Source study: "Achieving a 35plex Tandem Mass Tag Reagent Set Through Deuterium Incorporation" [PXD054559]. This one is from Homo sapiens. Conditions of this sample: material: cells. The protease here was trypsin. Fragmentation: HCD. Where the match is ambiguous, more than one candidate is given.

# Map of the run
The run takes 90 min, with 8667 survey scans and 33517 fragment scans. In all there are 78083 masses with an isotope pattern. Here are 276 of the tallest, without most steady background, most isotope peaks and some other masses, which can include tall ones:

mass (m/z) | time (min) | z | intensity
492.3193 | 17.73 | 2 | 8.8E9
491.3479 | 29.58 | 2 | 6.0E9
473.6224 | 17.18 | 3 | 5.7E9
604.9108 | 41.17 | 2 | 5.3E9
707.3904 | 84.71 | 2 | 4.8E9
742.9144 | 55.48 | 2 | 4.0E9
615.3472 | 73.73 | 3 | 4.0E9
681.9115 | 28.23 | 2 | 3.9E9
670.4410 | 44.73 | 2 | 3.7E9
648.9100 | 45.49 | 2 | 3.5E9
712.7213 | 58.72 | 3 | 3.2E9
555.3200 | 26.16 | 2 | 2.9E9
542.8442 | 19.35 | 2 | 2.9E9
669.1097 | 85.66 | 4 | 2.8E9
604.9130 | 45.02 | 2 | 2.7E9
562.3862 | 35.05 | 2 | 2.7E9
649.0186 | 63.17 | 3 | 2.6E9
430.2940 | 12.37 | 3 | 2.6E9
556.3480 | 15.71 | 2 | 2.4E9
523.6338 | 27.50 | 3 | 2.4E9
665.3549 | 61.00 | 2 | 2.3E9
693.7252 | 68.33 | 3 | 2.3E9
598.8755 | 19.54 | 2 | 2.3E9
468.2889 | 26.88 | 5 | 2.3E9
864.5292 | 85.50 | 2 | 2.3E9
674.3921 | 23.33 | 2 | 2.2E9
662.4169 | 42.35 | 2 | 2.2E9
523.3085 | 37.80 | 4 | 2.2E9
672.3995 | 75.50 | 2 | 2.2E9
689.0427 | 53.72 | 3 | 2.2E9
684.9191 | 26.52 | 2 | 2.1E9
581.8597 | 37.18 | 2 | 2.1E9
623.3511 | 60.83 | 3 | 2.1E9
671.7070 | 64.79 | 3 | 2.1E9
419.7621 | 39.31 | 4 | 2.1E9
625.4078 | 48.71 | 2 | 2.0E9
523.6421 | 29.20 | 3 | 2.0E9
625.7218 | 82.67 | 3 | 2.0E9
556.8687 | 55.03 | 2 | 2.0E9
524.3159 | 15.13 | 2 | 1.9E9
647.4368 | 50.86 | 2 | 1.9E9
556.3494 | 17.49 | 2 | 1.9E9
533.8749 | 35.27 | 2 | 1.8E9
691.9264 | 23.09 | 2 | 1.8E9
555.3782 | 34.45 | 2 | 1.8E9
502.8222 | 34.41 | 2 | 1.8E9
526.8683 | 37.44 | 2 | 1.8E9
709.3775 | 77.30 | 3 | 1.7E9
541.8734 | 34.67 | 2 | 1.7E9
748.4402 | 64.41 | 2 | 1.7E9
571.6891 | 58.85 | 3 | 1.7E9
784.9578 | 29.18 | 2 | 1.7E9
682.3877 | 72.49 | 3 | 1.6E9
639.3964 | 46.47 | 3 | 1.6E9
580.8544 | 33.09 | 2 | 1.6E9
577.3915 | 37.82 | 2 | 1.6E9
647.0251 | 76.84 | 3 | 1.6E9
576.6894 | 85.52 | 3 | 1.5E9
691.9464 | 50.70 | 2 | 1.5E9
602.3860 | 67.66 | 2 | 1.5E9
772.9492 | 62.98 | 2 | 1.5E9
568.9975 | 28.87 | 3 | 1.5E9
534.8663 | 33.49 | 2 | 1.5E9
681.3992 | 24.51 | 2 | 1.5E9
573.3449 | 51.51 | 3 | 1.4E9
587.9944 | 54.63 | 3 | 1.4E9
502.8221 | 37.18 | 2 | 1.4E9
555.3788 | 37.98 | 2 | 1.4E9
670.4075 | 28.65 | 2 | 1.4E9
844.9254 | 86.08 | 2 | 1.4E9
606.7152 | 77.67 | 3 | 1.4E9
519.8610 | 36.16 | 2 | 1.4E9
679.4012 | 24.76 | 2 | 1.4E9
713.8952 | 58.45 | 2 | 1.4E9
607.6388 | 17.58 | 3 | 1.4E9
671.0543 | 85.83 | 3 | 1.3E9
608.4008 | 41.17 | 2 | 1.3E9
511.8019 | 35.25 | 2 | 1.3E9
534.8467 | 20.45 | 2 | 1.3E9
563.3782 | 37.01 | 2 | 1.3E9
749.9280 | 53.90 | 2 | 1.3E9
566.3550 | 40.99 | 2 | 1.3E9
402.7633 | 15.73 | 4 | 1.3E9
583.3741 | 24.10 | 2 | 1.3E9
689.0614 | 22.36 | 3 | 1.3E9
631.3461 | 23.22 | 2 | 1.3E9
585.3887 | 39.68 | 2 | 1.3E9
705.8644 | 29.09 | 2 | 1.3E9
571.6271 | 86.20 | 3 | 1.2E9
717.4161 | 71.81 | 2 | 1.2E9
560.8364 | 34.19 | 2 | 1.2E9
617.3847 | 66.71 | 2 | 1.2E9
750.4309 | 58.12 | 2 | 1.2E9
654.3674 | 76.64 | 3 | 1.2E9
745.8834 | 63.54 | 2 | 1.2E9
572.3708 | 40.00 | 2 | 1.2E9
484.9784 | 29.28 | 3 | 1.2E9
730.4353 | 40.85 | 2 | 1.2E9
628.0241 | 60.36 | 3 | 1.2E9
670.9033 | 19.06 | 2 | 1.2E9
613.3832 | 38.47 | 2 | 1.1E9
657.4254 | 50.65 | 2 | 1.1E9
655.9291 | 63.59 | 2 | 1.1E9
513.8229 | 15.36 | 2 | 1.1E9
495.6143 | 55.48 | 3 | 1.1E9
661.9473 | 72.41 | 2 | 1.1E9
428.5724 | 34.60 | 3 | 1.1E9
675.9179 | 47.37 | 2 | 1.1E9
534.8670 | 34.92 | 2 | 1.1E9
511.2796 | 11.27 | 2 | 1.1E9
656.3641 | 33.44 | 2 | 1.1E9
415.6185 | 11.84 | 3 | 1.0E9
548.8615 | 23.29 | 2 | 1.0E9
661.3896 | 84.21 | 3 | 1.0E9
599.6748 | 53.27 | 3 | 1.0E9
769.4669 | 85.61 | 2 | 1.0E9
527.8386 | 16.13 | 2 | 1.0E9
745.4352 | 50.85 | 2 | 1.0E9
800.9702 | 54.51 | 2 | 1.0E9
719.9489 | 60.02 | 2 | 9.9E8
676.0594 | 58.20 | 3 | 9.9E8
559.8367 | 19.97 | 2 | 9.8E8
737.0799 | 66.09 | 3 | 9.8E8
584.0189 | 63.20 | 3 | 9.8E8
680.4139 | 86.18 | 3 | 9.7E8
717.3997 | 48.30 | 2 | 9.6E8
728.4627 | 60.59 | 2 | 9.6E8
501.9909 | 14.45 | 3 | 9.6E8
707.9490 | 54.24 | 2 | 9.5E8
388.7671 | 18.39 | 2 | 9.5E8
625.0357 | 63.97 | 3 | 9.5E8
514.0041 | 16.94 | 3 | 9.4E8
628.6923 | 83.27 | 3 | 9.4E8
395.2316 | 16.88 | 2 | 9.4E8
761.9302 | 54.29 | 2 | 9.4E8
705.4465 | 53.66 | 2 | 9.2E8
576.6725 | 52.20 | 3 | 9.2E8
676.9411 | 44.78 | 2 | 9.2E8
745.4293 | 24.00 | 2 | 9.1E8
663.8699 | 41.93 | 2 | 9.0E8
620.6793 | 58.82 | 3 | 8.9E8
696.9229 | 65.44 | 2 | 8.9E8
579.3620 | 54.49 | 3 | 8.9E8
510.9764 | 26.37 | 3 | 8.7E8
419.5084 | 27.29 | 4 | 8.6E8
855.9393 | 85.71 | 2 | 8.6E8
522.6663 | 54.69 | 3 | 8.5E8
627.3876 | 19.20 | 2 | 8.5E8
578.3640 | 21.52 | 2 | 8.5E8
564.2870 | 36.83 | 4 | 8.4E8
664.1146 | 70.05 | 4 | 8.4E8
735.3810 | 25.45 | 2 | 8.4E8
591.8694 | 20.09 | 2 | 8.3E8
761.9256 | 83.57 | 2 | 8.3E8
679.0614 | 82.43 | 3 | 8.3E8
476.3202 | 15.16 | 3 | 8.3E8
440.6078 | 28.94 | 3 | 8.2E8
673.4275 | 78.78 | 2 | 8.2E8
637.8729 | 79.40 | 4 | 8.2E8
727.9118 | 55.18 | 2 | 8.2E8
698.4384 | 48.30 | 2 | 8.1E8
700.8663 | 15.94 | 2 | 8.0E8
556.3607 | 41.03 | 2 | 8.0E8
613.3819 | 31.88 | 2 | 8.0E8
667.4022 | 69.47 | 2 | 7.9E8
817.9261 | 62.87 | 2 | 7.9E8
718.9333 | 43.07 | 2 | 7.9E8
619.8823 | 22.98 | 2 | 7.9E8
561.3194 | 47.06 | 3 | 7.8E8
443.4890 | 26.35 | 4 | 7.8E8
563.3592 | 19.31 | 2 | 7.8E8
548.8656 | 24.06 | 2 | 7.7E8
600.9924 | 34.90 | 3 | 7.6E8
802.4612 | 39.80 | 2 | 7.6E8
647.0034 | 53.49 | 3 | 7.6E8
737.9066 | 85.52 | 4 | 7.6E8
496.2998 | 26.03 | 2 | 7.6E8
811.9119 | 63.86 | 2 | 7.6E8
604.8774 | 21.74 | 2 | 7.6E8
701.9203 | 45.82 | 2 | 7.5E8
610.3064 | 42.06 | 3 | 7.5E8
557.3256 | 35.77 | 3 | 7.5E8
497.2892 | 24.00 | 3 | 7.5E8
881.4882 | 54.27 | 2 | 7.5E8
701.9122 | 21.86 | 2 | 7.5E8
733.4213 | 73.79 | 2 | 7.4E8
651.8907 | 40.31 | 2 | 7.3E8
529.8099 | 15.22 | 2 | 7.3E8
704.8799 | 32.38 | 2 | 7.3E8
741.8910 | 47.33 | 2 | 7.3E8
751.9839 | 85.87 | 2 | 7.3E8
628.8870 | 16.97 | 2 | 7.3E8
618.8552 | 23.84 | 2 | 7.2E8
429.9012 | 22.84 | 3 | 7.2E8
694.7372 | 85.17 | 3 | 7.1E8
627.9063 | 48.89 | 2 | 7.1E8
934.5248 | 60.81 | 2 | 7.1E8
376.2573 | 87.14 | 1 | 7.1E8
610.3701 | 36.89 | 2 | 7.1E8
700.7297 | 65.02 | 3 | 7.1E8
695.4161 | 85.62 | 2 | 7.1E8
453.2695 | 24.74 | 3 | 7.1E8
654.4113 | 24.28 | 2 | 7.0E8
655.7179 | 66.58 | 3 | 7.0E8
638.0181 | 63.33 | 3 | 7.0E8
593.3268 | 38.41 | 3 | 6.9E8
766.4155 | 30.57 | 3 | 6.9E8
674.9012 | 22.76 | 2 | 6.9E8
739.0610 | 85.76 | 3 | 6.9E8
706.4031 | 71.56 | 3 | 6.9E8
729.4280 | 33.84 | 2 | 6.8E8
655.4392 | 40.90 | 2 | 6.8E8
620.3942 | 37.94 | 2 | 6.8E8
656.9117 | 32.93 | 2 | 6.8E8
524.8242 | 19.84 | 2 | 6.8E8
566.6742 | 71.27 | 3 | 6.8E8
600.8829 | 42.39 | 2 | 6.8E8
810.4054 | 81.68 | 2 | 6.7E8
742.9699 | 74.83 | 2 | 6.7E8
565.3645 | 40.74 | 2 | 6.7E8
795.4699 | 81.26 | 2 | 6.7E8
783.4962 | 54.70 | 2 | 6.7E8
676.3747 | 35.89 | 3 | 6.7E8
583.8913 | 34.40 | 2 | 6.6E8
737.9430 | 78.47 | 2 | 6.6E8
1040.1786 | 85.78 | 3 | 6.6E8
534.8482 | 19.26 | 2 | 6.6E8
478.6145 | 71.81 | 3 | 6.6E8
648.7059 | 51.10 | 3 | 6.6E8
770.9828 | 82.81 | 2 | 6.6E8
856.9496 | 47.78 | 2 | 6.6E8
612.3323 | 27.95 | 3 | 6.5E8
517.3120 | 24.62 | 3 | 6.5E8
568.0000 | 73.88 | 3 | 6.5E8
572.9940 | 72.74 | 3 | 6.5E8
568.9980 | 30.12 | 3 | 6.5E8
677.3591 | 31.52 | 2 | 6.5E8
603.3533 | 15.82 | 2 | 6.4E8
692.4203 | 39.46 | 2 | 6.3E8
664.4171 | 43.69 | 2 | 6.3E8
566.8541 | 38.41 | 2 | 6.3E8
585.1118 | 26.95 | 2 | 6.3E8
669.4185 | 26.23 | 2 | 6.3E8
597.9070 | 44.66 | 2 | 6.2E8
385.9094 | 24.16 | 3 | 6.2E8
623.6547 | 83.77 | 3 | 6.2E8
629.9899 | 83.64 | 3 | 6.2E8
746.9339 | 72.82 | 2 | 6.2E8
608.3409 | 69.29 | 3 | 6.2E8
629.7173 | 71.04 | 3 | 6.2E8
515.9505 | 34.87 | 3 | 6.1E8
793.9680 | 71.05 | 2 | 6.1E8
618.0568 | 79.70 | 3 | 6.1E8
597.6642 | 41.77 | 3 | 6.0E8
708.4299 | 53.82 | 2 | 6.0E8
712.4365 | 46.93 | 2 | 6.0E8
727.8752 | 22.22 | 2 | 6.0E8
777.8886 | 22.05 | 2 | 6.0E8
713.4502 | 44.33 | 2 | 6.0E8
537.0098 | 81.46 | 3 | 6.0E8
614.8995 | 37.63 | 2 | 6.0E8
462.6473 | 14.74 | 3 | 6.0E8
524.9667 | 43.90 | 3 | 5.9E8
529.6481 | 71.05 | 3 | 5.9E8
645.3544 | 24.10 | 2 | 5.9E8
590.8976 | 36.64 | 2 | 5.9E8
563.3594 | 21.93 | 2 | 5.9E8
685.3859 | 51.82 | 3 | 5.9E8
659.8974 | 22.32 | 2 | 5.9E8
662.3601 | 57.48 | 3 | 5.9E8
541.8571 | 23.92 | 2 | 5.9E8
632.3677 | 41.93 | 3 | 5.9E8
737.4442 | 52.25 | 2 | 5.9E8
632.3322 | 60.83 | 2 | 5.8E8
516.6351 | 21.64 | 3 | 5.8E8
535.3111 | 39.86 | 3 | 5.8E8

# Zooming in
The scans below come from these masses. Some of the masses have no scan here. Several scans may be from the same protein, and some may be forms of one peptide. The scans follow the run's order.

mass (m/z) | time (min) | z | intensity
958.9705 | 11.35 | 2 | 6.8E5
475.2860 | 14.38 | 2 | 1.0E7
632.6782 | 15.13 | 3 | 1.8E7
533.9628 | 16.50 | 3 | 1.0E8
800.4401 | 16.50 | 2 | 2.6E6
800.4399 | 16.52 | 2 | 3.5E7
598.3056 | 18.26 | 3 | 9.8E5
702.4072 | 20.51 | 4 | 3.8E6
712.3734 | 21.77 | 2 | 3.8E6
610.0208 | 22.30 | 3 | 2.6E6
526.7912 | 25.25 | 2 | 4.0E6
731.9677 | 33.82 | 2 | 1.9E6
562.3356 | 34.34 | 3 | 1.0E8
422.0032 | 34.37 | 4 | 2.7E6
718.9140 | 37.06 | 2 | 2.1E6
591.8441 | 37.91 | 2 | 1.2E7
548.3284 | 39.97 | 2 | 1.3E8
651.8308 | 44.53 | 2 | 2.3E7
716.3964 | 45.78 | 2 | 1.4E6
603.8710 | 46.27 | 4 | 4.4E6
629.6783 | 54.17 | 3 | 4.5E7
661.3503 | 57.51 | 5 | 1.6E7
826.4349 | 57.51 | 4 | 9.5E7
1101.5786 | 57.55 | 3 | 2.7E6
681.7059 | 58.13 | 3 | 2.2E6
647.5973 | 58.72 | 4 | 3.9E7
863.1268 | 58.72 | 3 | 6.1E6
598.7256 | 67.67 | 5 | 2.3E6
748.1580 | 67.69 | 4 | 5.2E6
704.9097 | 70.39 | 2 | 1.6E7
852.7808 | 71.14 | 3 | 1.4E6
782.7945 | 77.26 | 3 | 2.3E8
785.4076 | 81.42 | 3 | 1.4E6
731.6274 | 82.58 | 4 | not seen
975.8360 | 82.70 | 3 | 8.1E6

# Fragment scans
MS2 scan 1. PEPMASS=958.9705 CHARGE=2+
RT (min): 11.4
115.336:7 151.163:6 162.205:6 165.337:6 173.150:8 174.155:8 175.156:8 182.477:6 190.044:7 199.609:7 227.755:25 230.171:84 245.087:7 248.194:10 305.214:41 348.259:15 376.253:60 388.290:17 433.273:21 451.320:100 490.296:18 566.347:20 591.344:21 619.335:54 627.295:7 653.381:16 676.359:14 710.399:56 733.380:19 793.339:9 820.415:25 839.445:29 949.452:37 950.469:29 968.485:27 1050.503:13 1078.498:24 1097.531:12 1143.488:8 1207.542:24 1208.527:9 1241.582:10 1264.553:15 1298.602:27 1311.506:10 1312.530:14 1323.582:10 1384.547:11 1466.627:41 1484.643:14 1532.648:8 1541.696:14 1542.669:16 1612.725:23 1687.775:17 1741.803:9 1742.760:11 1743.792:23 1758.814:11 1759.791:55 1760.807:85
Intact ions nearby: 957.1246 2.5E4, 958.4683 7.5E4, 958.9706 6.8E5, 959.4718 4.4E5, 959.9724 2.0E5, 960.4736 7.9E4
Proposed sequence: (+304.21)-AGGEGGSEEEGSDK(+304.21)
Confidence: 99%
Source protein: Neurofilament medium polypeptide (NEFM, P07197)
Ions assigned: y1 451.320; b1 376.253; y4 710.399; b4 619.335; b13 1466.627; whole tag 305.214; b8 949.452; y5 839.445; y6 968.485; y10 1298.602; b7 820.415; b9 1078.498; b10 1207.542; a4 591.344; b2 433.273; y2 566.347; b6 733.380; b3 490.296; y3 653.381; b11 1264.553; a1 348.259; y13 1541.696; b5 676.359; a9 1050.503; y7 1097.531; y9 1241.582

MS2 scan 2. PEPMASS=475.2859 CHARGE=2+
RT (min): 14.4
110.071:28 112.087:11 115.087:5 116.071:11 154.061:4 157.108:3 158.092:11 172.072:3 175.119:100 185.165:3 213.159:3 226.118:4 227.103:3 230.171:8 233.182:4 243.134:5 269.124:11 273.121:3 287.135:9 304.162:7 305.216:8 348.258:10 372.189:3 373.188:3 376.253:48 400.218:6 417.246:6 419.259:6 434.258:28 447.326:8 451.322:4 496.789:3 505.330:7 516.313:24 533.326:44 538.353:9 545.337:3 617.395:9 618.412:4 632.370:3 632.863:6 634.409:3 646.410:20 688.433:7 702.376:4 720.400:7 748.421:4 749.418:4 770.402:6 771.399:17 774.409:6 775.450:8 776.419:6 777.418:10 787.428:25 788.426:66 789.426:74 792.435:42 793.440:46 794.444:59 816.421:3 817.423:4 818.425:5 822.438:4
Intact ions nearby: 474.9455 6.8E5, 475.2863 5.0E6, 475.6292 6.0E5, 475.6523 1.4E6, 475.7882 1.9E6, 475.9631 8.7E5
Proposed sequence: no confident match

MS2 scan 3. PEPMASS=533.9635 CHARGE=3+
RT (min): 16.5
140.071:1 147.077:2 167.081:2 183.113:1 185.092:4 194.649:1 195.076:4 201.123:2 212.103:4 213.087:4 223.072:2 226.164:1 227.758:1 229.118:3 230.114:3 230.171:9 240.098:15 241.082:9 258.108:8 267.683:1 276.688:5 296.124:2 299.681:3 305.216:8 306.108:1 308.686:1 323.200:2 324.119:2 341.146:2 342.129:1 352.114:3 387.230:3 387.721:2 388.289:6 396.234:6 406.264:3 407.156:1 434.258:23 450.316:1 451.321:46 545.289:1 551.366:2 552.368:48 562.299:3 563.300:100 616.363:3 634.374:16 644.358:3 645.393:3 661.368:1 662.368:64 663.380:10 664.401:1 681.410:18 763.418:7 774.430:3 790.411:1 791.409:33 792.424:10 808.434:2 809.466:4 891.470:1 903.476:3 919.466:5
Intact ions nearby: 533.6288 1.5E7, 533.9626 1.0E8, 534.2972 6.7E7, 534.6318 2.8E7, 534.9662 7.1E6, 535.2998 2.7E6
Proposed sequence: (+304.21)-EEVEQETK(+304.21)
Confidence: 99%
Source protein: Neurofilament medium polypeptide (NEFM, P07197)
Ions assigned: b2 563.300; b3 662.368; y2 552.368; y1 451.321; b4 791.409; b1 434.258; y3 681.410; a3 634.374; int(EQ-H2O) 240.098; whole tag 305.216; int(EQ) 258.108; a4 763.418; y4-H2O++ 396.234; b5 919.466; y2++ 276.688; y4 809.466; a1 406.264; b3-H2O 644.358; int(EV) 229.118; int(EQ-CO) 230.114; int(EV-CO) 201.123; b2-H2O 545.289; a5 891.470; y2-H2O++ 267.683; y1++ 226.164

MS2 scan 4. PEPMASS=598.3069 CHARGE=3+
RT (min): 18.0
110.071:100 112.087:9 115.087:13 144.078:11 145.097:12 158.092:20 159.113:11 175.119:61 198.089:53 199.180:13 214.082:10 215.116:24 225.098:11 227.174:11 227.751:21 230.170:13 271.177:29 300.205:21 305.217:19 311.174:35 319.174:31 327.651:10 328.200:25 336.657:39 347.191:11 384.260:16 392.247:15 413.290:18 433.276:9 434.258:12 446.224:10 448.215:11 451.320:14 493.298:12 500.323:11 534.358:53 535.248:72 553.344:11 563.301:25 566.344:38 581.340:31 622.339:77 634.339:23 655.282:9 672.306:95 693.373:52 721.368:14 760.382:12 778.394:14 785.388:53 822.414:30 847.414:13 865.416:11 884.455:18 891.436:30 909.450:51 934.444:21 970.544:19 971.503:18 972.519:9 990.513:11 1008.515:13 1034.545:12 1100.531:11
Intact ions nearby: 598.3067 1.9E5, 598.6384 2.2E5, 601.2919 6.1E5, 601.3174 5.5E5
Proposed sequence: (+304.21)-STEAESVLHSEGSR
Confidence: 99%
Source protein: Inactive tyrosine-protein kinase PEAK1 (PEAK1, Q9H792)
Ions assigned: immonium H 110.071; y6 672.306; b3 622.339; y5 535.248; y1 175.119; y7 785.388; b4 693.373; b6 909.450; y6++ 336.657; y3 319.174; b5 822.414; b6-H2O 891.436; y1-NH3 158.092; whole tag 305.217; y9 971.503; y8 884.455; b1 392.247; b7 1008.515; b2 493.298; y4 448.215; b7-H2O 990.513; y10 1100.531; int(HS) 225.098; y6-H2O++ 327.651; immonium R-NH3 112.087; y6-NH3 655.282

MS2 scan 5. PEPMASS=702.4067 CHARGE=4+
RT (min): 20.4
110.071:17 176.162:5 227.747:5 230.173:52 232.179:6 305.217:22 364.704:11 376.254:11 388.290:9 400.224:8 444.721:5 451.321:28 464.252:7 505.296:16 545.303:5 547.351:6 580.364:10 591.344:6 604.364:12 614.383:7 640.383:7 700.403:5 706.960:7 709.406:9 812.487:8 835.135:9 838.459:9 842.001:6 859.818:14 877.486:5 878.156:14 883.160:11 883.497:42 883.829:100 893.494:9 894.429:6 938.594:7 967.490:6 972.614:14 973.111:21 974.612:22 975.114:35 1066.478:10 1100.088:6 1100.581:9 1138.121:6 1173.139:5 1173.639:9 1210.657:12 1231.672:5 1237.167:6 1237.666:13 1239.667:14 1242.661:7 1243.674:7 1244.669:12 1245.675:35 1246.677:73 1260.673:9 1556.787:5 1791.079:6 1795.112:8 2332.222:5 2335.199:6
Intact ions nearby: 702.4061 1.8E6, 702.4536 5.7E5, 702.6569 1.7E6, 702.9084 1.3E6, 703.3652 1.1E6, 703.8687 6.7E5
Proposed sequence: (+304.21)-AEVGK(+304.21)GEQK(+304.21)EEEEK(+304.21)
Confidence: 90%
Source protein: Neurofilament medium polypeptide (NEFM, P07197)
Ions assigned: y1 451.321; whole tag 305.217; b2 505.296; b3 604.364; b1 376.254; y2 580.364; y4 838.459; y3 709.406; b7++ 640.383; b5++ 547.351; y5 967.490; y6++ 700.403

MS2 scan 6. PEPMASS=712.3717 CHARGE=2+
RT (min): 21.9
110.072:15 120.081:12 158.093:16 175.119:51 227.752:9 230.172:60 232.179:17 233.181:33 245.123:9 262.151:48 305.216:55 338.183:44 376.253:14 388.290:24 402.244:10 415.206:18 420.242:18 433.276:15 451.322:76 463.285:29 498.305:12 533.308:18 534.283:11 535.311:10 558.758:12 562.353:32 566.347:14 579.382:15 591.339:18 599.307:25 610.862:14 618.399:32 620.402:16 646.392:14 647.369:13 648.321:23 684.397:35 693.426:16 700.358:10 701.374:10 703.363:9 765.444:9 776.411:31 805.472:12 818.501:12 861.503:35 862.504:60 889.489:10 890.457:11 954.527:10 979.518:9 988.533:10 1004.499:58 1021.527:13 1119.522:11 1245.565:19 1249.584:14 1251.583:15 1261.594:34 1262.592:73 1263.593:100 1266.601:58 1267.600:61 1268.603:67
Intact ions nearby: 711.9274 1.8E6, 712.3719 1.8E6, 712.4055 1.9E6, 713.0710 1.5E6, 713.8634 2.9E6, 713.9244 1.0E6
Proposed sequence: (+304.21)-DNLELGSESR
Confidence: 99%
Source protein: GON-4-like protein (GON4L, Q3T8J9)
Ions assigned: y9 1004.499; whole tag 305.216; y1 175.119; y2 262.151; a5 861.503; b4 776.411; b1 420.242; y1-NH3 158.093; b3 647.369; y8 890.457; b2 534.283; b5 889.489; precursor-H2O++ 703.363; y2-NH3 245.123

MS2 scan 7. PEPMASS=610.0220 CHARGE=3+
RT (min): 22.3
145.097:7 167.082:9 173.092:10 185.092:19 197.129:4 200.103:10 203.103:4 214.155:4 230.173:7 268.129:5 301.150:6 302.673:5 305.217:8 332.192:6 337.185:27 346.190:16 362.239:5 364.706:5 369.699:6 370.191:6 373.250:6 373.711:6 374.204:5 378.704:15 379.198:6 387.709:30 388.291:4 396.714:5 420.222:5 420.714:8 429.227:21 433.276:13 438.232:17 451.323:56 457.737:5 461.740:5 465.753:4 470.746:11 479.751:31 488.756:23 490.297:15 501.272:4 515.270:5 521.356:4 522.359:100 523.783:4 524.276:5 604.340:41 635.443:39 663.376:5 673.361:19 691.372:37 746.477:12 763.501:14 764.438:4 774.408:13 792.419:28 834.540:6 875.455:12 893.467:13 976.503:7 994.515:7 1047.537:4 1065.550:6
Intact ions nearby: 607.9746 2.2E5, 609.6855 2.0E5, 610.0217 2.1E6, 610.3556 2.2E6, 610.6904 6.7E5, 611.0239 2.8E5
Proposed sequence: (+304.21)-GAGNSTTTAQLAK(+304.21)
Confidence: 99%
Source protein: Glycerophosphocholine phosphodiesterase GPCPD1 (GPCPD1, Q9NPB8)
Ions assigned: y2 522.359; y1 451.323; b4 604.340; y3 635.443; b5 691.372; b6 792.419; int(TT-H2O) 185.092; b5-H2O 673.361; b3 490.297; y4 763.501; b7 893.467; b6-H2O 774.408; b2 433.276; y4-NH3 746.477; b7-H2O 875.455; int(AQ) 200.103; int(TA) 173.092; whole tag 305.217; int(TA-CO) 145.097; b8-H2O 976.503; b8 994.515; b9 1065.550; y5 834.540; int(TAQ) 301.150; b1 362.239; a5 663.376; int(TT) 203.103; b9-H2O 1047.537

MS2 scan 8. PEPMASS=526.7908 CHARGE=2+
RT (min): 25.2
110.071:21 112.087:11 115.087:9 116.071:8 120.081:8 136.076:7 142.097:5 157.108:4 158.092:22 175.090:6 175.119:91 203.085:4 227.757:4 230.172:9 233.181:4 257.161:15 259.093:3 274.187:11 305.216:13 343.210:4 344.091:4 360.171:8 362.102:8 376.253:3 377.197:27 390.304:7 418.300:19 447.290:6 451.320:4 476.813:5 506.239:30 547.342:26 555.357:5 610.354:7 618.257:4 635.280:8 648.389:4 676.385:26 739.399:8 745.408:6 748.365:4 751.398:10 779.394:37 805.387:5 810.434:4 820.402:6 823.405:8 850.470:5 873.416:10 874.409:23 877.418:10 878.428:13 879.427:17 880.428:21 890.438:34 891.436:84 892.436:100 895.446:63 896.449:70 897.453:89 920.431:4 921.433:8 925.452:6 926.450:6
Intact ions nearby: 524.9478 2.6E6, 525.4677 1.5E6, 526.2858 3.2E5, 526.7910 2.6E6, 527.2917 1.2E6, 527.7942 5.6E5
Proposed sequence: unknown

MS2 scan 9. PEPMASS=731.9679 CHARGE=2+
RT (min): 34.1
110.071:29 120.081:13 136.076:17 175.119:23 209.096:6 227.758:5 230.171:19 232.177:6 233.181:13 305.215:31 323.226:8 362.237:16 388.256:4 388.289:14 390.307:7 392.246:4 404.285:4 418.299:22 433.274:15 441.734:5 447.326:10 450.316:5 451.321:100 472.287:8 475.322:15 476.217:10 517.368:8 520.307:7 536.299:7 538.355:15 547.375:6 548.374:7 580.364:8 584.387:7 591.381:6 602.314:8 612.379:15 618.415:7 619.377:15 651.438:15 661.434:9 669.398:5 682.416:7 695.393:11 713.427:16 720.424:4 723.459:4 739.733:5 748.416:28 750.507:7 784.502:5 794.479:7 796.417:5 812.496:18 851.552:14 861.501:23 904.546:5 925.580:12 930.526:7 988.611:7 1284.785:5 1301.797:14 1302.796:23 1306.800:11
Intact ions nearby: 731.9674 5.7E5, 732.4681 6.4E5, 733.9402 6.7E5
Proposed sequence: (+304.21)-GLHTVLSK(+304.21)
Confidence: 99%
Source protein: Mid1-interacting protein 1 (MID1IP1, Q9NPA3)
Ions assigned: y1 451.321; whole tag 305.215; immonium H 110.071; b5 812.496; b4 713.427; b1 362.237; y3 651.438; b2 475.322; b3 612.379; y2 538.355; y5 851.552; b6 925.580; a2 447.326; y4 750.507; b5-H2O 794.479; y6 988.611; a3 584.387; a5 784.502; precursor-NH3++ 723.459

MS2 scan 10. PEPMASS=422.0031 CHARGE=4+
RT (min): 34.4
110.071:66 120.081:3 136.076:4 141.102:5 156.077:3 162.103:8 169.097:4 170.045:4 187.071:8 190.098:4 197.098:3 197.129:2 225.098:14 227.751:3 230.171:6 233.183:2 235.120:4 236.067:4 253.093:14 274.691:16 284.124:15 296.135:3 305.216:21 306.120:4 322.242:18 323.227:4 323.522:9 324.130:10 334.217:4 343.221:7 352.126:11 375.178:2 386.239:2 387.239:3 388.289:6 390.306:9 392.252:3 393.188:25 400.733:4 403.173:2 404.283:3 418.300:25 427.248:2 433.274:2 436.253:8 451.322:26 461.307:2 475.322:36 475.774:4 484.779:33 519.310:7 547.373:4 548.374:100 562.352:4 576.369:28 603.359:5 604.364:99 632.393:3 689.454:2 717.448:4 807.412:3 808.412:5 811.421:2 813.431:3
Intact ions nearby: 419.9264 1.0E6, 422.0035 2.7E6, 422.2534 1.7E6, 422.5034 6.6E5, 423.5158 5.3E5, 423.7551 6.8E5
Proposed sequence: (+304.21)-LGELPADHPK(+304.21)
Confidence: 99%
Source protein: Serine/threonine-protein kinase N1 (PKN1, Q16512)
Ions assigned: y2 548.374; b3 604.364; immonium H 110.071; b2 475.322; y6++ 484.779; a3 576.369; y1 451.322; b1 418.300; whole tag 305.216; y2++ 274.691; int(PAD) 284.124; int(DH-CO) 225.098; int(DH) 253.093; int(ADH) 324.130; a1 390.306; y6+++ 323.522; int(GE) 187.071; y5++ 436.253; y3++ 343.221; int(PA-CO) 141.102; y6-H2O++ 475.774; b4 717.448; int(PA) 169.097; y4++ 400.733; int(HP) 235.120; y5-H2O++ 427.248; a4 689.454

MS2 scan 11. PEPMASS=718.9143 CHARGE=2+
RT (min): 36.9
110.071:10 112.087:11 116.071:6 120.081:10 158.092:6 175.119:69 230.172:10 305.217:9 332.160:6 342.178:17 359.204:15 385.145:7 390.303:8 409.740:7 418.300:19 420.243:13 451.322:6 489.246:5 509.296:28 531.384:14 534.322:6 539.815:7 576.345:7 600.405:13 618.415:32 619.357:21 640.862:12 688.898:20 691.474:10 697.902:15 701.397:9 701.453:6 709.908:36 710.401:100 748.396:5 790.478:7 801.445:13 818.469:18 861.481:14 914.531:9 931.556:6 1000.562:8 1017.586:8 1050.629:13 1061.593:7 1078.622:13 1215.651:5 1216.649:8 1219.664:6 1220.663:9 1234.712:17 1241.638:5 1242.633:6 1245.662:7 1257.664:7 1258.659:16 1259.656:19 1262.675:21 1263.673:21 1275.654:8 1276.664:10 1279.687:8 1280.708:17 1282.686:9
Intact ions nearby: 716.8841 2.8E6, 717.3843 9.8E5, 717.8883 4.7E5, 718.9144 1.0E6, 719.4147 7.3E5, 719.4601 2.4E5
Proposed sequence: (+304.21)-DRIEIFPSR
Confidence: 99%
Source protein: V-type proton ATPase subunit D (ATP6V1D, Q9Y5K8)
Ions assigned: precursor-NH3++ 710.401; y1 175.119; precursor-H2O++ 709.908; y8++ 509.296; y5 619.357; b4 818.469; y3-NH3 342.178; y3 359.204; y7 861.481; b4-NH3 801.445; a6 1050.629; b1 420.243; b6 1078.622; immonium R-NH3 112.087; immonium F 120.081; b5-NH3 914.531; whole tag 305.217; y8-NH3 1000.562; y8 1017.586; b6-NH3 1061.593; b4++ 409.740; a4 790.478; b2 576.345; b6++ 539.815; y1-NH3 158.092; b5 931.556; int(FPS) 332.160; y6 748.396; y4-NH3 489.246

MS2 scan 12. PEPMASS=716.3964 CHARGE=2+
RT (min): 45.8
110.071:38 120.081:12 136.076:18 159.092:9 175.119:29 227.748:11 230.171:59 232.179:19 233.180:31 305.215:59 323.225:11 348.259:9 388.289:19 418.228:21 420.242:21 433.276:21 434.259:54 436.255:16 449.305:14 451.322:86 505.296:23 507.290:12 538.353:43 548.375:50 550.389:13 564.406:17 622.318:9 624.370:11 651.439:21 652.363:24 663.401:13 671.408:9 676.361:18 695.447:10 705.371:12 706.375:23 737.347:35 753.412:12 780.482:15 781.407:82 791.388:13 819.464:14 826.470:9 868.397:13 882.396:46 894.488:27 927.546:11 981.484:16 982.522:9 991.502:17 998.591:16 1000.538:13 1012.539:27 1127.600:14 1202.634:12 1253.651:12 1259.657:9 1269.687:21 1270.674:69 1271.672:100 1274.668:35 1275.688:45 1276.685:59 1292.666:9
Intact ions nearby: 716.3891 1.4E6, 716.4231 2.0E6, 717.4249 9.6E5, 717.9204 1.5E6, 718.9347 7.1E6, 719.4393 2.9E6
Proposed sequence: (+304.21)-MADDMLK(+304.21)
Confidence: 90%
Source protein: 2-amino-3-ketobutyrate coenzyme A ligase, mitochondrial (GCAT, O75600)
Ions assigned: y1 451.322; whole tag 305.215; b4 737.347; y2 564.406; b1 436.255; b6 981.484; b5 868.397; b2 507.290; y3 695.447; b3 622.318

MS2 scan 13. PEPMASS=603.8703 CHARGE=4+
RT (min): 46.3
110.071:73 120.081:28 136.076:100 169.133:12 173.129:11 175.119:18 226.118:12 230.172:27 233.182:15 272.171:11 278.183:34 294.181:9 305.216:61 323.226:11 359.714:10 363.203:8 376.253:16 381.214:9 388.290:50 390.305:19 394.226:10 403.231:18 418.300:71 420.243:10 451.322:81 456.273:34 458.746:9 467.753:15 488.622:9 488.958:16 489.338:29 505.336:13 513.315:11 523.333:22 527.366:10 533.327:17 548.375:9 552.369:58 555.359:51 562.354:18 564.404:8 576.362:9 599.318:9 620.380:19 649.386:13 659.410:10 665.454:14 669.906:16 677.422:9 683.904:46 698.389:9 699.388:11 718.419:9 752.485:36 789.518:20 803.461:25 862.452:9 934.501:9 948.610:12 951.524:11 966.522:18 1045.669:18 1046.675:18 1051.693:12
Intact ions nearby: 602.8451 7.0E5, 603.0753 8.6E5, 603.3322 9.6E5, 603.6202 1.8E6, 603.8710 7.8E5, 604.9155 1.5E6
Proposed sequence: (+304.21)-LHYSEK(+304.21)PPVSITK(+304.21) at M+1
Confidence: 99%
Source protein: Glycerophosphocholine phosphodiesterase GPCPD1 (GPCPD1, Q9NPB8)
Ions assigned: immonium Y 136.076; y1 451.322; immonium H 110.071; b1 418.300; whole tag 305.216; y2 552.369; b2 555.359; b6++ 683.904; y4 752.485; b2++ 278.183; b6+++ 456.273; y7++ 523.333; a1 390.305; y7 1045.669; y7 isotope 1046.675; b4++ 403.231; int(EK(+304.21)) 562.354; b7+++ isotope 488.958; b5++ 467.753; y3 665.454; int(SEK(+304.21)) 649.386; y6 948.610; b4-H2O++ 394.226; b3++ 359.714; int(EK(+304.21)P) 659.410; a2 527.366; b5-H2O++ 458.746; int(PPV) 294.181; int(PPVS) 381.214; b5 934.501; b3 718.419; b7+++ 488.622

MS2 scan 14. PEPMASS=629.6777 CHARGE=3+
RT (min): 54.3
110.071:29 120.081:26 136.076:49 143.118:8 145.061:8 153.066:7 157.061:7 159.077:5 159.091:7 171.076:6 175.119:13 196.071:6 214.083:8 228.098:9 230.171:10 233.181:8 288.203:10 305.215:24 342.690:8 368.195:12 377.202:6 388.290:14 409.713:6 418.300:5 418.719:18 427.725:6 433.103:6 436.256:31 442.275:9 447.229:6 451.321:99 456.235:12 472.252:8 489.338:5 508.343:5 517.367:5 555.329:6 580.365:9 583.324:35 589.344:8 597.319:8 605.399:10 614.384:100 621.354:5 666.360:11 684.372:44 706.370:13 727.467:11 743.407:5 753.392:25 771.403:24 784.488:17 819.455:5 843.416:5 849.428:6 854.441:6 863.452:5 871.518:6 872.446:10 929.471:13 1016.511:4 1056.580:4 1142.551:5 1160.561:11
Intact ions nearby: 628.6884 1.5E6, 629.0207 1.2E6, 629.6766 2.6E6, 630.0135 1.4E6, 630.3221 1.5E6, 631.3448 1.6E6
Proposed sequence: (+304.21)-MFTSTGSSGLYK(+304.21)
Confidence: 99%
Source protein: Ubiquitin-associated domain-containing protein 2 (UBAC2, Q8NBM4)
Ions assigned: y2 614.384; y1 451.321; immonium Y 136.076; b3 684.372; b2 583.324; b1 436.256; immonium F 120.081; b4-H2O 753.392; whole tag 305.215; b4 771.403; y4 784.488; b6 929.471; b3-H2O 666.360; b9 1160.561; y3 727.467; b5 872.446; int(GS) 145.061; y5 871.518; b5-H2O 854.441; a2 555.329; int(TG) 159.077; b9-H2O 1142.551; a4 743.407; b7 1016.511

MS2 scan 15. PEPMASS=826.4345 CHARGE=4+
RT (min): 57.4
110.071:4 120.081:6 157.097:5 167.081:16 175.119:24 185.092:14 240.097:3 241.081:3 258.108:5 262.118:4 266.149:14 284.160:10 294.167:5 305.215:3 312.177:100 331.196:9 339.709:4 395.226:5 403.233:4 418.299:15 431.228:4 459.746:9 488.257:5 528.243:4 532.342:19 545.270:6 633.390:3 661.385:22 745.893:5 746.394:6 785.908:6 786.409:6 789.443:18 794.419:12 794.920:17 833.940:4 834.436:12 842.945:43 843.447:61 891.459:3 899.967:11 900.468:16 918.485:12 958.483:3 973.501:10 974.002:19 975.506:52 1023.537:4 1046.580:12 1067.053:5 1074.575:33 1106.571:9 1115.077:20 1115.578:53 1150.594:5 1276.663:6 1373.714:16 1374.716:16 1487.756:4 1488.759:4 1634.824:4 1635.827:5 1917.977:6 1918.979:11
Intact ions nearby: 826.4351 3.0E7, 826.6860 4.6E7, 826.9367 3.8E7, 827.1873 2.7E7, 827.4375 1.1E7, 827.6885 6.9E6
Proposed sequence: (+304.21)-LNEQEGVPSVFNPPPSRPLQVNTADHR
Confidence: 99%
Source protein: FAS-associated factor 2 (FAF2, Q96CS3)
Ions assigned: y2 312.177; y15++ isotope 843.447; y20++ isotope 1115.578; b6 975.506; y15++ 842.945; b7 1074.575; y1 175.119; b3 661.385; y20++ 1115.077; b2 532.342; y17++ isotope 974.002; b4 789.443; y14++ isotope 794.920; b5-H2O 900.468; int(PS-H2O) 167.081; b1 418.299; int(VPS-H2O) 266.149; int(PS) 185.092; a7 1046.580; y15-NH3++ 834.436; y14++ 794.419; b5 918.485; y16++ 899.967; int(VPS) 284.160; y17++ 973.501; y20-NH3++ 1106.571; immonium F 120.081; y14-NH3++ isotope 786.409; int(PSVFN) 545.270; y14-NH3++ 785.908; y13++ isotope 746.394; int(GV) 157.097; y2-H2O 294.167; y13++ 745.893; y10 1150.594; int(EQ) 258.108; b11-NH3 isotope 1488.759; immonium H 110.071; b11-NH3 1487.756; int(FN) 262.118; int(PSVF) 431.228; y15-H2O++ 833.940; whole tag 305.215; b6-NH3 958.483; y16-NH3++ 891.459; int(EQ-H2O) 240.097; a3 633.390

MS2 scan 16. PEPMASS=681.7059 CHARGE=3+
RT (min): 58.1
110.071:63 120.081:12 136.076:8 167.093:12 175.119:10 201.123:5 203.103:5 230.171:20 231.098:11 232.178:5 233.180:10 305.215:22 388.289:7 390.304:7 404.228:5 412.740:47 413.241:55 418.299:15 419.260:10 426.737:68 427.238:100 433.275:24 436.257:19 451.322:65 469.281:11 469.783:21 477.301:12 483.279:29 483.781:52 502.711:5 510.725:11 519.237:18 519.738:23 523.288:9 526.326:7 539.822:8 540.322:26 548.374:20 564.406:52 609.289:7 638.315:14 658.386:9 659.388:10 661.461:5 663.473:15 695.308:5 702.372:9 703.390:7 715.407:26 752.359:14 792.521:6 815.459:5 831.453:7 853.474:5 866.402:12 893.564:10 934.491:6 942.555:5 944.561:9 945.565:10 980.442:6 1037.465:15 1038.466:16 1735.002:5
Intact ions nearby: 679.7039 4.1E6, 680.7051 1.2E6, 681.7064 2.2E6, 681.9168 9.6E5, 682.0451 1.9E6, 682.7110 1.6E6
Proposed sequence: (+304.21)-MSDNNNGLTEVLK(+304.21)
Confidence: 99%
Source protein: Inactive tyrosine-protein kinase PEAK1 (PEAK1, Q9H792)
Ions assigned: y1 451.322; y2 564.406; whole tag 305.215; b1 436.257; b7 isotope 1038.466; y3 663.473; b7 1037.465; b3 638.315; b4 752.359; b5 866.402; y5 893.564; b2 523.288; b6 980.442; y4 792.521

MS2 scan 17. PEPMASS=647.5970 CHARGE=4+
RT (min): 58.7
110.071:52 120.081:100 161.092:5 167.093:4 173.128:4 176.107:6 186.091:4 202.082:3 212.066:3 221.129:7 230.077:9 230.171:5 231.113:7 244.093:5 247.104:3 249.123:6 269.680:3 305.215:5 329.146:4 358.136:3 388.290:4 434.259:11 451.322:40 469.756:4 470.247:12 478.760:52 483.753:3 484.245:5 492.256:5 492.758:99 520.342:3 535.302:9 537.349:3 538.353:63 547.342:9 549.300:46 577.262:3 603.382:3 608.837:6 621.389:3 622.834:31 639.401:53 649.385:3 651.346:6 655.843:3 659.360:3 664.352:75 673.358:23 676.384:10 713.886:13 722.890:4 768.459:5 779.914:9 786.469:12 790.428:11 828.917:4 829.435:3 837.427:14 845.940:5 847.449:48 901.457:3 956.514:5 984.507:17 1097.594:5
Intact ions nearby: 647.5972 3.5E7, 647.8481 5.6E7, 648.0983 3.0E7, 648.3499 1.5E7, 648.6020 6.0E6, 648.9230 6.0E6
Proposed sequence: (+304.21)-EIENGHIFTVNDQFTSK(+304.21)
Confidence: 99%
Source protein: Cullin-3 (CUL3, Q13618)
Ions assigned: immonium F 120.081; b6++ 492.758; b9-H2O++ 664.352; y2 538.353; y3 639.401; immonium H 110.071; b5 847.449; b7++ 549.300; y1 451.322; b8++ 622.834; b9++ 673.358; b6 984.507; b12++ 837.427; b10-H2O++ 713.886; y4 786.469; b1 434.259; b4 790.428; b3 676.384; b2 547.342; b11++ 779.914; int(ND) 230.077; int(FT-H2O) 231.113; int(FT-CO) 221.129; int(FT) 249.123; y4-H2O 768.459; b7 1097.594; whole tag 305.215; a6 956.514; b6-NH3++ 484.245; int(EN) 244.093; b10++ 722.890; b12-NH3++ 828.917; int(VND) 329.146; b13++ 901.457; y2++ 269.680; y2-H2O 520.342; y3-H2O 621.389; b6-H2O++ 483.753; int(ND-CO) 202.082; int(NDQ) 358.136; b5-H2O 829.435

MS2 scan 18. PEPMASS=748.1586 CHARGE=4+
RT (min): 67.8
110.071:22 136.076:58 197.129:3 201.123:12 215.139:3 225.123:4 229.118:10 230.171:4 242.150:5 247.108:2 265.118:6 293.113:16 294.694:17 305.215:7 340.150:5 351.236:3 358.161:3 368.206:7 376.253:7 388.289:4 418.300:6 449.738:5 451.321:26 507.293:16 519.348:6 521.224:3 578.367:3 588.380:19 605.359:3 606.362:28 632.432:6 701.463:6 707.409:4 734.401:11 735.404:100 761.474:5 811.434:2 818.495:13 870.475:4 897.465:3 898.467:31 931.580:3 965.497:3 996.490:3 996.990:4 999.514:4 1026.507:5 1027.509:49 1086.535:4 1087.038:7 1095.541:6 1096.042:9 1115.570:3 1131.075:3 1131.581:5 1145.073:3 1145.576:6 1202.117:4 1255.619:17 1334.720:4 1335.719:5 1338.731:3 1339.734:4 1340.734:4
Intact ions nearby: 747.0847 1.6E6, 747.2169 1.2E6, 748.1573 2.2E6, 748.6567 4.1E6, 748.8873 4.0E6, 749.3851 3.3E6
Proposed sequence: (+304.21)-LTLEGLEEDDDDRVSPTVLHK(+304.21)
Confidence: 99%
Source protein: Glycerophosphocholine phosphodiesterase GPCPD1 (GPCPD1, Q9NPB8)
Ions assigned: y1 451.321; immonium H 110.071; y2 588.380; y2++ 294.694; b5 818.495; b17++ isotope 1096.042; b17-NH3++ 1087.038; whole tag 305.215; b2 519.348; b18++ isotope 1145.576; b1 418.300; b3 632.432; y3 701.463; b17++ 1095.541; b4 761.474; b15++ isotope 996.990; b17-H2O++ 1086.535; y3++ 351.236; b18++ 1145.073; b6 931.580; b15++ 996.490; y14++ 965.497

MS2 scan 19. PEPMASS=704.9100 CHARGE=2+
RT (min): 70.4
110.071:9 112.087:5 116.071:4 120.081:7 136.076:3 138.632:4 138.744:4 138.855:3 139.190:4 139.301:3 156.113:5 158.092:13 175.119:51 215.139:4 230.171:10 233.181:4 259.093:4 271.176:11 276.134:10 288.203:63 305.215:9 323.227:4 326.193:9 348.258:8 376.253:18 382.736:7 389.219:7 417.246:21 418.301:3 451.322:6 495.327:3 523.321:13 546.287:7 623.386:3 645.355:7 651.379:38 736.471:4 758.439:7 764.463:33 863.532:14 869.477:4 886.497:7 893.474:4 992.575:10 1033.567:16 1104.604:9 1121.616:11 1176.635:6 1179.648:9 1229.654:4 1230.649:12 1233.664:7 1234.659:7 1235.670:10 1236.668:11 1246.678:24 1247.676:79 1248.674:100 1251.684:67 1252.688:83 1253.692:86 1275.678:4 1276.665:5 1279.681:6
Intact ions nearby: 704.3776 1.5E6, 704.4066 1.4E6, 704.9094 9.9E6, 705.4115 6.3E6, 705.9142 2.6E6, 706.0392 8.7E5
Proposed sequence: (+304.21)-AFQLVEEIR
Confidence: 99%
Source protein: Sterol regulatory element-binding protein cleavage-activating protein (SCAP, Q12770)
Ions assigned: y2 288.203; y1 175.119; b3 651.379; b4 764.463; y3 417.246; b1 376.253; y8 1033.567; b5 863.532; b2 523.321; y1-NH3 158.092; b7 1121.616; y2-NH3 271.176; b6 992.575; whole tag 305.215; a1 348.258; y6 758.439; y7 886.497; y5 645.355; immonium F 120.081; int(FQL) 389.219; y4 546.287; immonium R-NH3 112.087; a4 736.471; y7-NH3 869.477; a3 623.386; a2 495.327

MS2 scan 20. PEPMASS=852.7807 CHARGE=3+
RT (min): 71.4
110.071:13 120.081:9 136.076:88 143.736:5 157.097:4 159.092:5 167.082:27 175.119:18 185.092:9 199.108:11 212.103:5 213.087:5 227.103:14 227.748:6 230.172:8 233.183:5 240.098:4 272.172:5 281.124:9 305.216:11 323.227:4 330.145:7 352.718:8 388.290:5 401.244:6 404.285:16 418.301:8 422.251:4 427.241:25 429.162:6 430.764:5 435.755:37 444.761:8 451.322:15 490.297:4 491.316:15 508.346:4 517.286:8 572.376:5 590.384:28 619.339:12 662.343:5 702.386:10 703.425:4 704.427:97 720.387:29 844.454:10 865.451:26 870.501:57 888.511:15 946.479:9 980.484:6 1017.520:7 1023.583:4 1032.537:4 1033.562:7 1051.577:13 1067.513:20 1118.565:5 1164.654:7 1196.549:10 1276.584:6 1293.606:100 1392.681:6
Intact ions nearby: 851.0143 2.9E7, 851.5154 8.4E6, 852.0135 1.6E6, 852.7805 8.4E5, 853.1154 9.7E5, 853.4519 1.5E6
Proposed sequence: (+304.21)-VSVNPSYLVPESDYTNNVVR
Confidence: 99%
Source protein: Protein-lysine 6-oxidase (LOX, P28300)
Ions assigned: y11 1293.606; b4 704.427; immonium Y 136.076; b6-H2O 870.501; b3 590.384; int(PS-H2O) 167.082; y7 865.451; y9 1067.513; y1 175.119; b1 404.285; b6 888.511; b2 491.316; int(PE) 227.103; b7 1051.577; int(PE-CO) 199.108; whole tag 305.216; y6 702.386; y10 1196.549; int(PS) 185.092; b7-H2O 1033.562; b8 1164.654; y11-NH3 1276.584; y8 980.484; y12 1392.681; int(PESD) 429.162; int(NP) 212.103; b3-H2O 572.376; int(PS-CO) 157.097; a7 1023.583

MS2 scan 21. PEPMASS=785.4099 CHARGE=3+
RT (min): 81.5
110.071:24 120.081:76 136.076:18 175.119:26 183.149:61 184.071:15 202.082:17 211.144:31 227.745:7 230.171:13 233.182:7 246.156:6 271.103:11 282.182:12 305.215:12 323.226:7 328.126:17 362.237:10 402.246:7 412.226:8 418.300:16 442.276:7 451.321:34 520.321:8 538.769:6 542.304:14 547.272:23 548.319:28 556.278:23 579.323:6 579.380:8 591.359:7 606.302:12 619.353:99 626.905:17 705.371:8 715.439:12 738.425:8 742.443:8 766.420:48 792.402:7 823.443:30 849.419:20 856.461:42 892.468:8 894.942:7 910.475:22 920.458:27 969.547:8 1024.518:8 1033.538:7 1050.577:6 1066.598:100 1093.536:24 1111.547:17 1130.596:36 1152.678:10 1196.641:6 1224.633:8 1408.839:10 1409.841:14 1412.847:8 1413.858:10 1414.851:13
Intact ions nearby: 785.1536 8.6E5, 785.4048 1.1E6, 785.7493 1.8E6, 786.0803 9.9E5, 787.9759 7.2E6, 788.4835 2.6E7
Proposed sequence: (+304.21)-GWAFGSNSLPIAGSVGM(+15.99)GVAR
Confidence: 90%
Source protein: Protein Smaug homolog 2 (SAMD4B, Q5PRF9)
Ions assigned: y12-CH4SO 1066.598; b3 619.353; immonium F 120.081; int(LP-CO) 183.149; b4 766.420; y10-CH4SO 856.461; y12 1130.596; int(LP) 211.144; b5 823.443; b2 548.319; y10 920.458; y1 175.119; b8-H2O 1093.536; b6 910.475; y9 849.419; b8 1111.547; int(SN) 202.082; int(SN-H2O) 184.071; y6-CH4SO 542.304; y6 606.302; whole tag 305.215; int(PIA) 282.182; b1 362.237; b9 1224.633; a4 738.425; b7 1024.518; y11-CH4SO 969.547; b6-H2O 892.468; y7 705.371; a2 520.321; y11 1033.538; a3 591.359; y8 792.402; y4 402.246; a9 1196.641; y2 246.156

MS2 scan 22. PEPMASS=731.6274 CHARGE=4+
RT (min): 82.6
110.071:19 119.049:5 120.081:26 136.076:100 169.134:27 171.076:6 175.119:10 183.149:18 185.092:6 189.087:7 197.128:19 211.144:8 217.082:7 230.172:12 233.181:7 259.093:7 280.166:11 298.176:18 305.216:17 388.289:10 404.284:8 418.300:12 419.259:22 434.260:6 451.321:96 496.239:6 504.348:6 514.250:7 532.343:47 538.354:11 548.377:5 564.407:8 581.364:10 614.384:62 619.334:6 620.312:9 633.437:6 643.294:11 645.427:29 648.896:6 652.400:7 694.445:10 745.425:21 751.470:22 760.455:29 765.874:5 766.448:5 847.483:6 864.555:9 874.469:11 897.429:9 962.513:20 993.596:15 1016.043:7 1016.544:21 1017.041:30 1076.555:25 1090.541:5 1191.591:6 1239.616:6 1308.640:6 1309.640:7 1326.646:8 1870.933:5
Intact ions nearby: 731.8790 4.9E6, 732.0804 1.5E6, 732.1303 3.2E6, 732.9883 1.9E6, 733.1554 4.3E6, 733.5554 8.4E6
Proposed sequence: (+304.21)-NILDSDNYSPIPVTSEEMYK(+304.21)
Confidence: 99%
Source protein: Exocyst complex component 6B (EXOC6B, Q9Y2D4)
Ions assigned: immonium Y 136.076; y1 451.321; y2 614.384; b2 532.343; b4 760.455; b3 645.427; int(PV-CO) 169.134; b7 1076.555; b1 419.259; y3 745.425; b6 962.513; int(PV) 197.128; int(SPI) 298.176; int(PI-CO) 183.149; whole tag 305.216; y4 874.469; int(PVTSEE) 643.294; int(SPI-H2O) 280.166; int(PI) 211.144; b9 1326.646; int(SE) 217.082; int(EE) 259.093; b9-H2O isotope 1309.640; int(TS) 189.087; int(PVTSE) 514.250; b9-H2O 1308.640; b5 847.483; a2 504.348; y7 1191.591; b8 1239.616; int(SP) 185.092; int(TS-H2O) 171.076; y6 1090.541

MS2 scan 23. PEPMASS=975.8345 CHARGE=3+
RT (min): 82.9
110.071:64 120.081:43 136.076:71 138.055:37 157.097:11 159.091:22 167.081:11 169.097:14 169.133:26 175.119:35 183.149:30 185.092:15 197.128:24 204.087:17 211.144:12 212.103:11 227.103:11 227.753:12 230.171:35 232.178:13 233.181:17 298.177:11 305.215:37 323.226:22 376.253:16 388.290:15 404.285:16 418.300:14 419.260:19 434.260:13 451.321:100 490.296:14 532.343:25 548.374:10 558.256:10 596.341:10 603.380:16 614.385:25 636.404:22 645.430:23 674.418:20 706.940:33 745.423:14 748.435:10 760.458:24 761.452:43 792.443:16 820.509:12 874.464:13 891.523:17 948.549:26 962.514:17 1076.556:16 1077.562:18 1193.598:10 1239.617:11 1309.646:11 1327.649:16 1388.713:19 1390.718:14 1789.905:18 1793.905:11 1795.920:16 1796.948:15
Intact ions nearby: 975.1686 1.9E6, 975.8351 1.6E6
Proposed sequence: (+304.21)-NILDSDNYSPIPVTSEEMYK(+304.21) at M+2
Confidence: 98%
Source protein: Exocyst complex component 6B (EXOC6B, Q9Y2D4)
Ions assigned: y1 451.321; immonium Y 136.076; whole tag 305.215; b2 532.343; y2 614.385; b4 760.458; b3 645.430; b1 419.260; b7 isotope 1077.562; b6 962.514; b7 1076.556; y3 745.423; y4 874.464; b9-NH3 1309.646; int(SPI) 298.177; b8 1239.617

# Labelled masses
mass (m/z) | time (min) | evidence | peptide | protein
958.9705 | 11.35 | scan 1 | (+304.21)-AGGEGGSEEEGSDK(+304.21) | NEFM
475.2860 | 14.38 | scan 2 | unassigned | -
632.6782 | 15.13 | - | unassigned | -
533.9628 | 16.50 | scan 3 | (+304.21)-EEVEQETK(+304.21) | NEFM
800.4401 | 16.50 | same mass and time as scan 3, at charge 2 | (+304.21)-EEVEQETK(+304.21) | NEFM
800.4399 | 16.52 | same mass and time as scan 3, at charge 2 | (+304.21)-EEVEQETK(+304.21) | NEFM
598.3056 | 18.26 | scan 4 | (+304.21)-STEAESVLHSEGSR | PEAK1
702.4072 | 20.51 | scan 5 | (+304.21)-AEVGK(+304.21)GEQK(+304.21)EEEEK(+304.21) | NEFM
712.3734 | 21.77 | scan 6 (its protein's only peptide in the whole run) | (+304.21)-DNLELGSESR | GON4L (rests on one peptide)
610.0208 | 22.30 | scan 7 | (+304.21)-GAGNSTTTAQLAK(+304.21) | GPCPD1
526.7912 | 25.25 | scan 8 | unassigned | -
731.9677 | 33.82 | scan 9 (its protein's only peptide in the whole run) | (+304.21)-GLHTVLSK(+304.21) | MID1IP1 (rests on one peptide)
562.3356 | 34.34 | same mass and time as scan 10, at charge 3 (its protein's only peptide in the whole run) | (+304.21)-LGELPADHPK(+304.21) | PKN1 (rests on one peptide)
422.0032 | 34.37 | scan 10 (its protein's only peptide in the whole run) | (+304.21)-LGELPADHPK(+304.21) | PKN1 (rests on one peptide)
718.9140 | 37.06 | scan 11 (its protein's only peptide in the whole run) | (+304.21)-DRIEIFPSR | ATP6V1D (rests on one peptide)
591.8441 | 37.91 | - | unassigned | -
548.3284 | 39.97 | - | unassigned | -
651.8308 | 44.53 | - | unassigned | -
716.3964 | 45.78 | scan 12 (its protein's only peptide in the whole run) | (+304.21)-MADDMLK(+304.21) | GCAT (rests on one peptide)
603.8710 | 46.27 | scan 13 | (+304.21)-LHYSEK(+304.21)PPVSITK(+304.21) at M+1 | GPCPD1
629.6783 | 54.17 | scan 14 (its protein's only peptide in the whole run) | (+304.21)-MFTSTGSSGLYK(+304.21) | UBAC2 (rests on one peptide)
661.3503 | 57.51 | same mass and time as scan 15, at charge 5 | (+304.21)-LNEQEGVPSVFNPPPSRPLQVNTADHR | FAF2
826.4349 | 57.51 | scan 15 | (+304.21)-LNEQEGVPSVFNPPPSRPLQVNTADHR | FAF2
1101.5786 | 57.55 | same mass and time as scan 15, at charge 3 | (+304.21)-LNEQEGVPSVFNPPPSRPLQVNTADHR | FAF2
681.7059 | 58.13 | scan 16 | (+304.21)-MSDNNNGLTEVLK(+304.21) | PEAK1
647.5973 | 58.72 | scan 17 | (+304.21)-EIENGHIFTVNDQFTSK(+304.21) | CUL3
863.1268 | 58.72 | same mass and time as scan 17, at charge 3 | (+304.21)-EIENGHIFTVNDQFTSK(+304.21) | CUL3
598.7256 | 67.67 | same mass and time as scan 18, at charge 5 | (+304.21)-LTLEGLEEDDDDRVSPTVLHK(+304.21) | GPCPD1
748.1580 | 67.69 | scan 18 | (+304.21)-LTLEGLEEDDDDRVSPTVLHK(+304.21) | GPCPD1
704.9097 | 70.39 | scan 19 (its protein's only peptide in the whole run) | (+304.21)-AFQLVEEIR | SCAP (rests on one peptide)
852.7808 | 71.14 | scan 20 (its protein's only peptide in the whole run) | (+304.21)-VSVNPSYLVPESDYTNNVVR | LOX (rests on one peptide)
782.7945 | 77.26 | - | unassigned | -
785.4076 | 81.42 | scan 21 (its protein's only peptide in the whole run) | (+304.21)-GWAFGSNSLPIAGSVGM(+15.99)GVAR | SAMD4B (rests on one peptide)
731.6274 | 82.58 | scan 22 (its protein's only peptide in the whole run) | (+304.21)-NILDSDNYSPIPVTSEEMYK(+304.21) | EXOC6B (rests on one peptide)
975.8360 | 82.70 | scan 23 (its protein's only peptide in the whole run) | (+304.21)-NILDSDNYSPIPVTSEEMYK(+304.21) at M+2 | EXOC6B (rests on one peptide)

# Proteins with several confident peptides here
- Scans 1, 3 and 5: 3 peptides of Neurofilament medium polypeptide (NEFM, P07197). These scans cover residues 694-707, 777-790 and 810-817 of its 916 residues.
- Scans 4 and 16: 2 peptides of Inactive tyrosine-protein kinase PEAK1 (PEAK1, Q9H792). These scans cover residues 142-154 and 902-915 of its 1746 residues.
- Scans 7, 13 and 18: 3 peptides of Glycerophosphocholine phosphodiesterase GPCPD1 (GPCPD1, Q9NPB8). These scans cover residues 137-149, 161-181 and 325-337 of its 672 residues.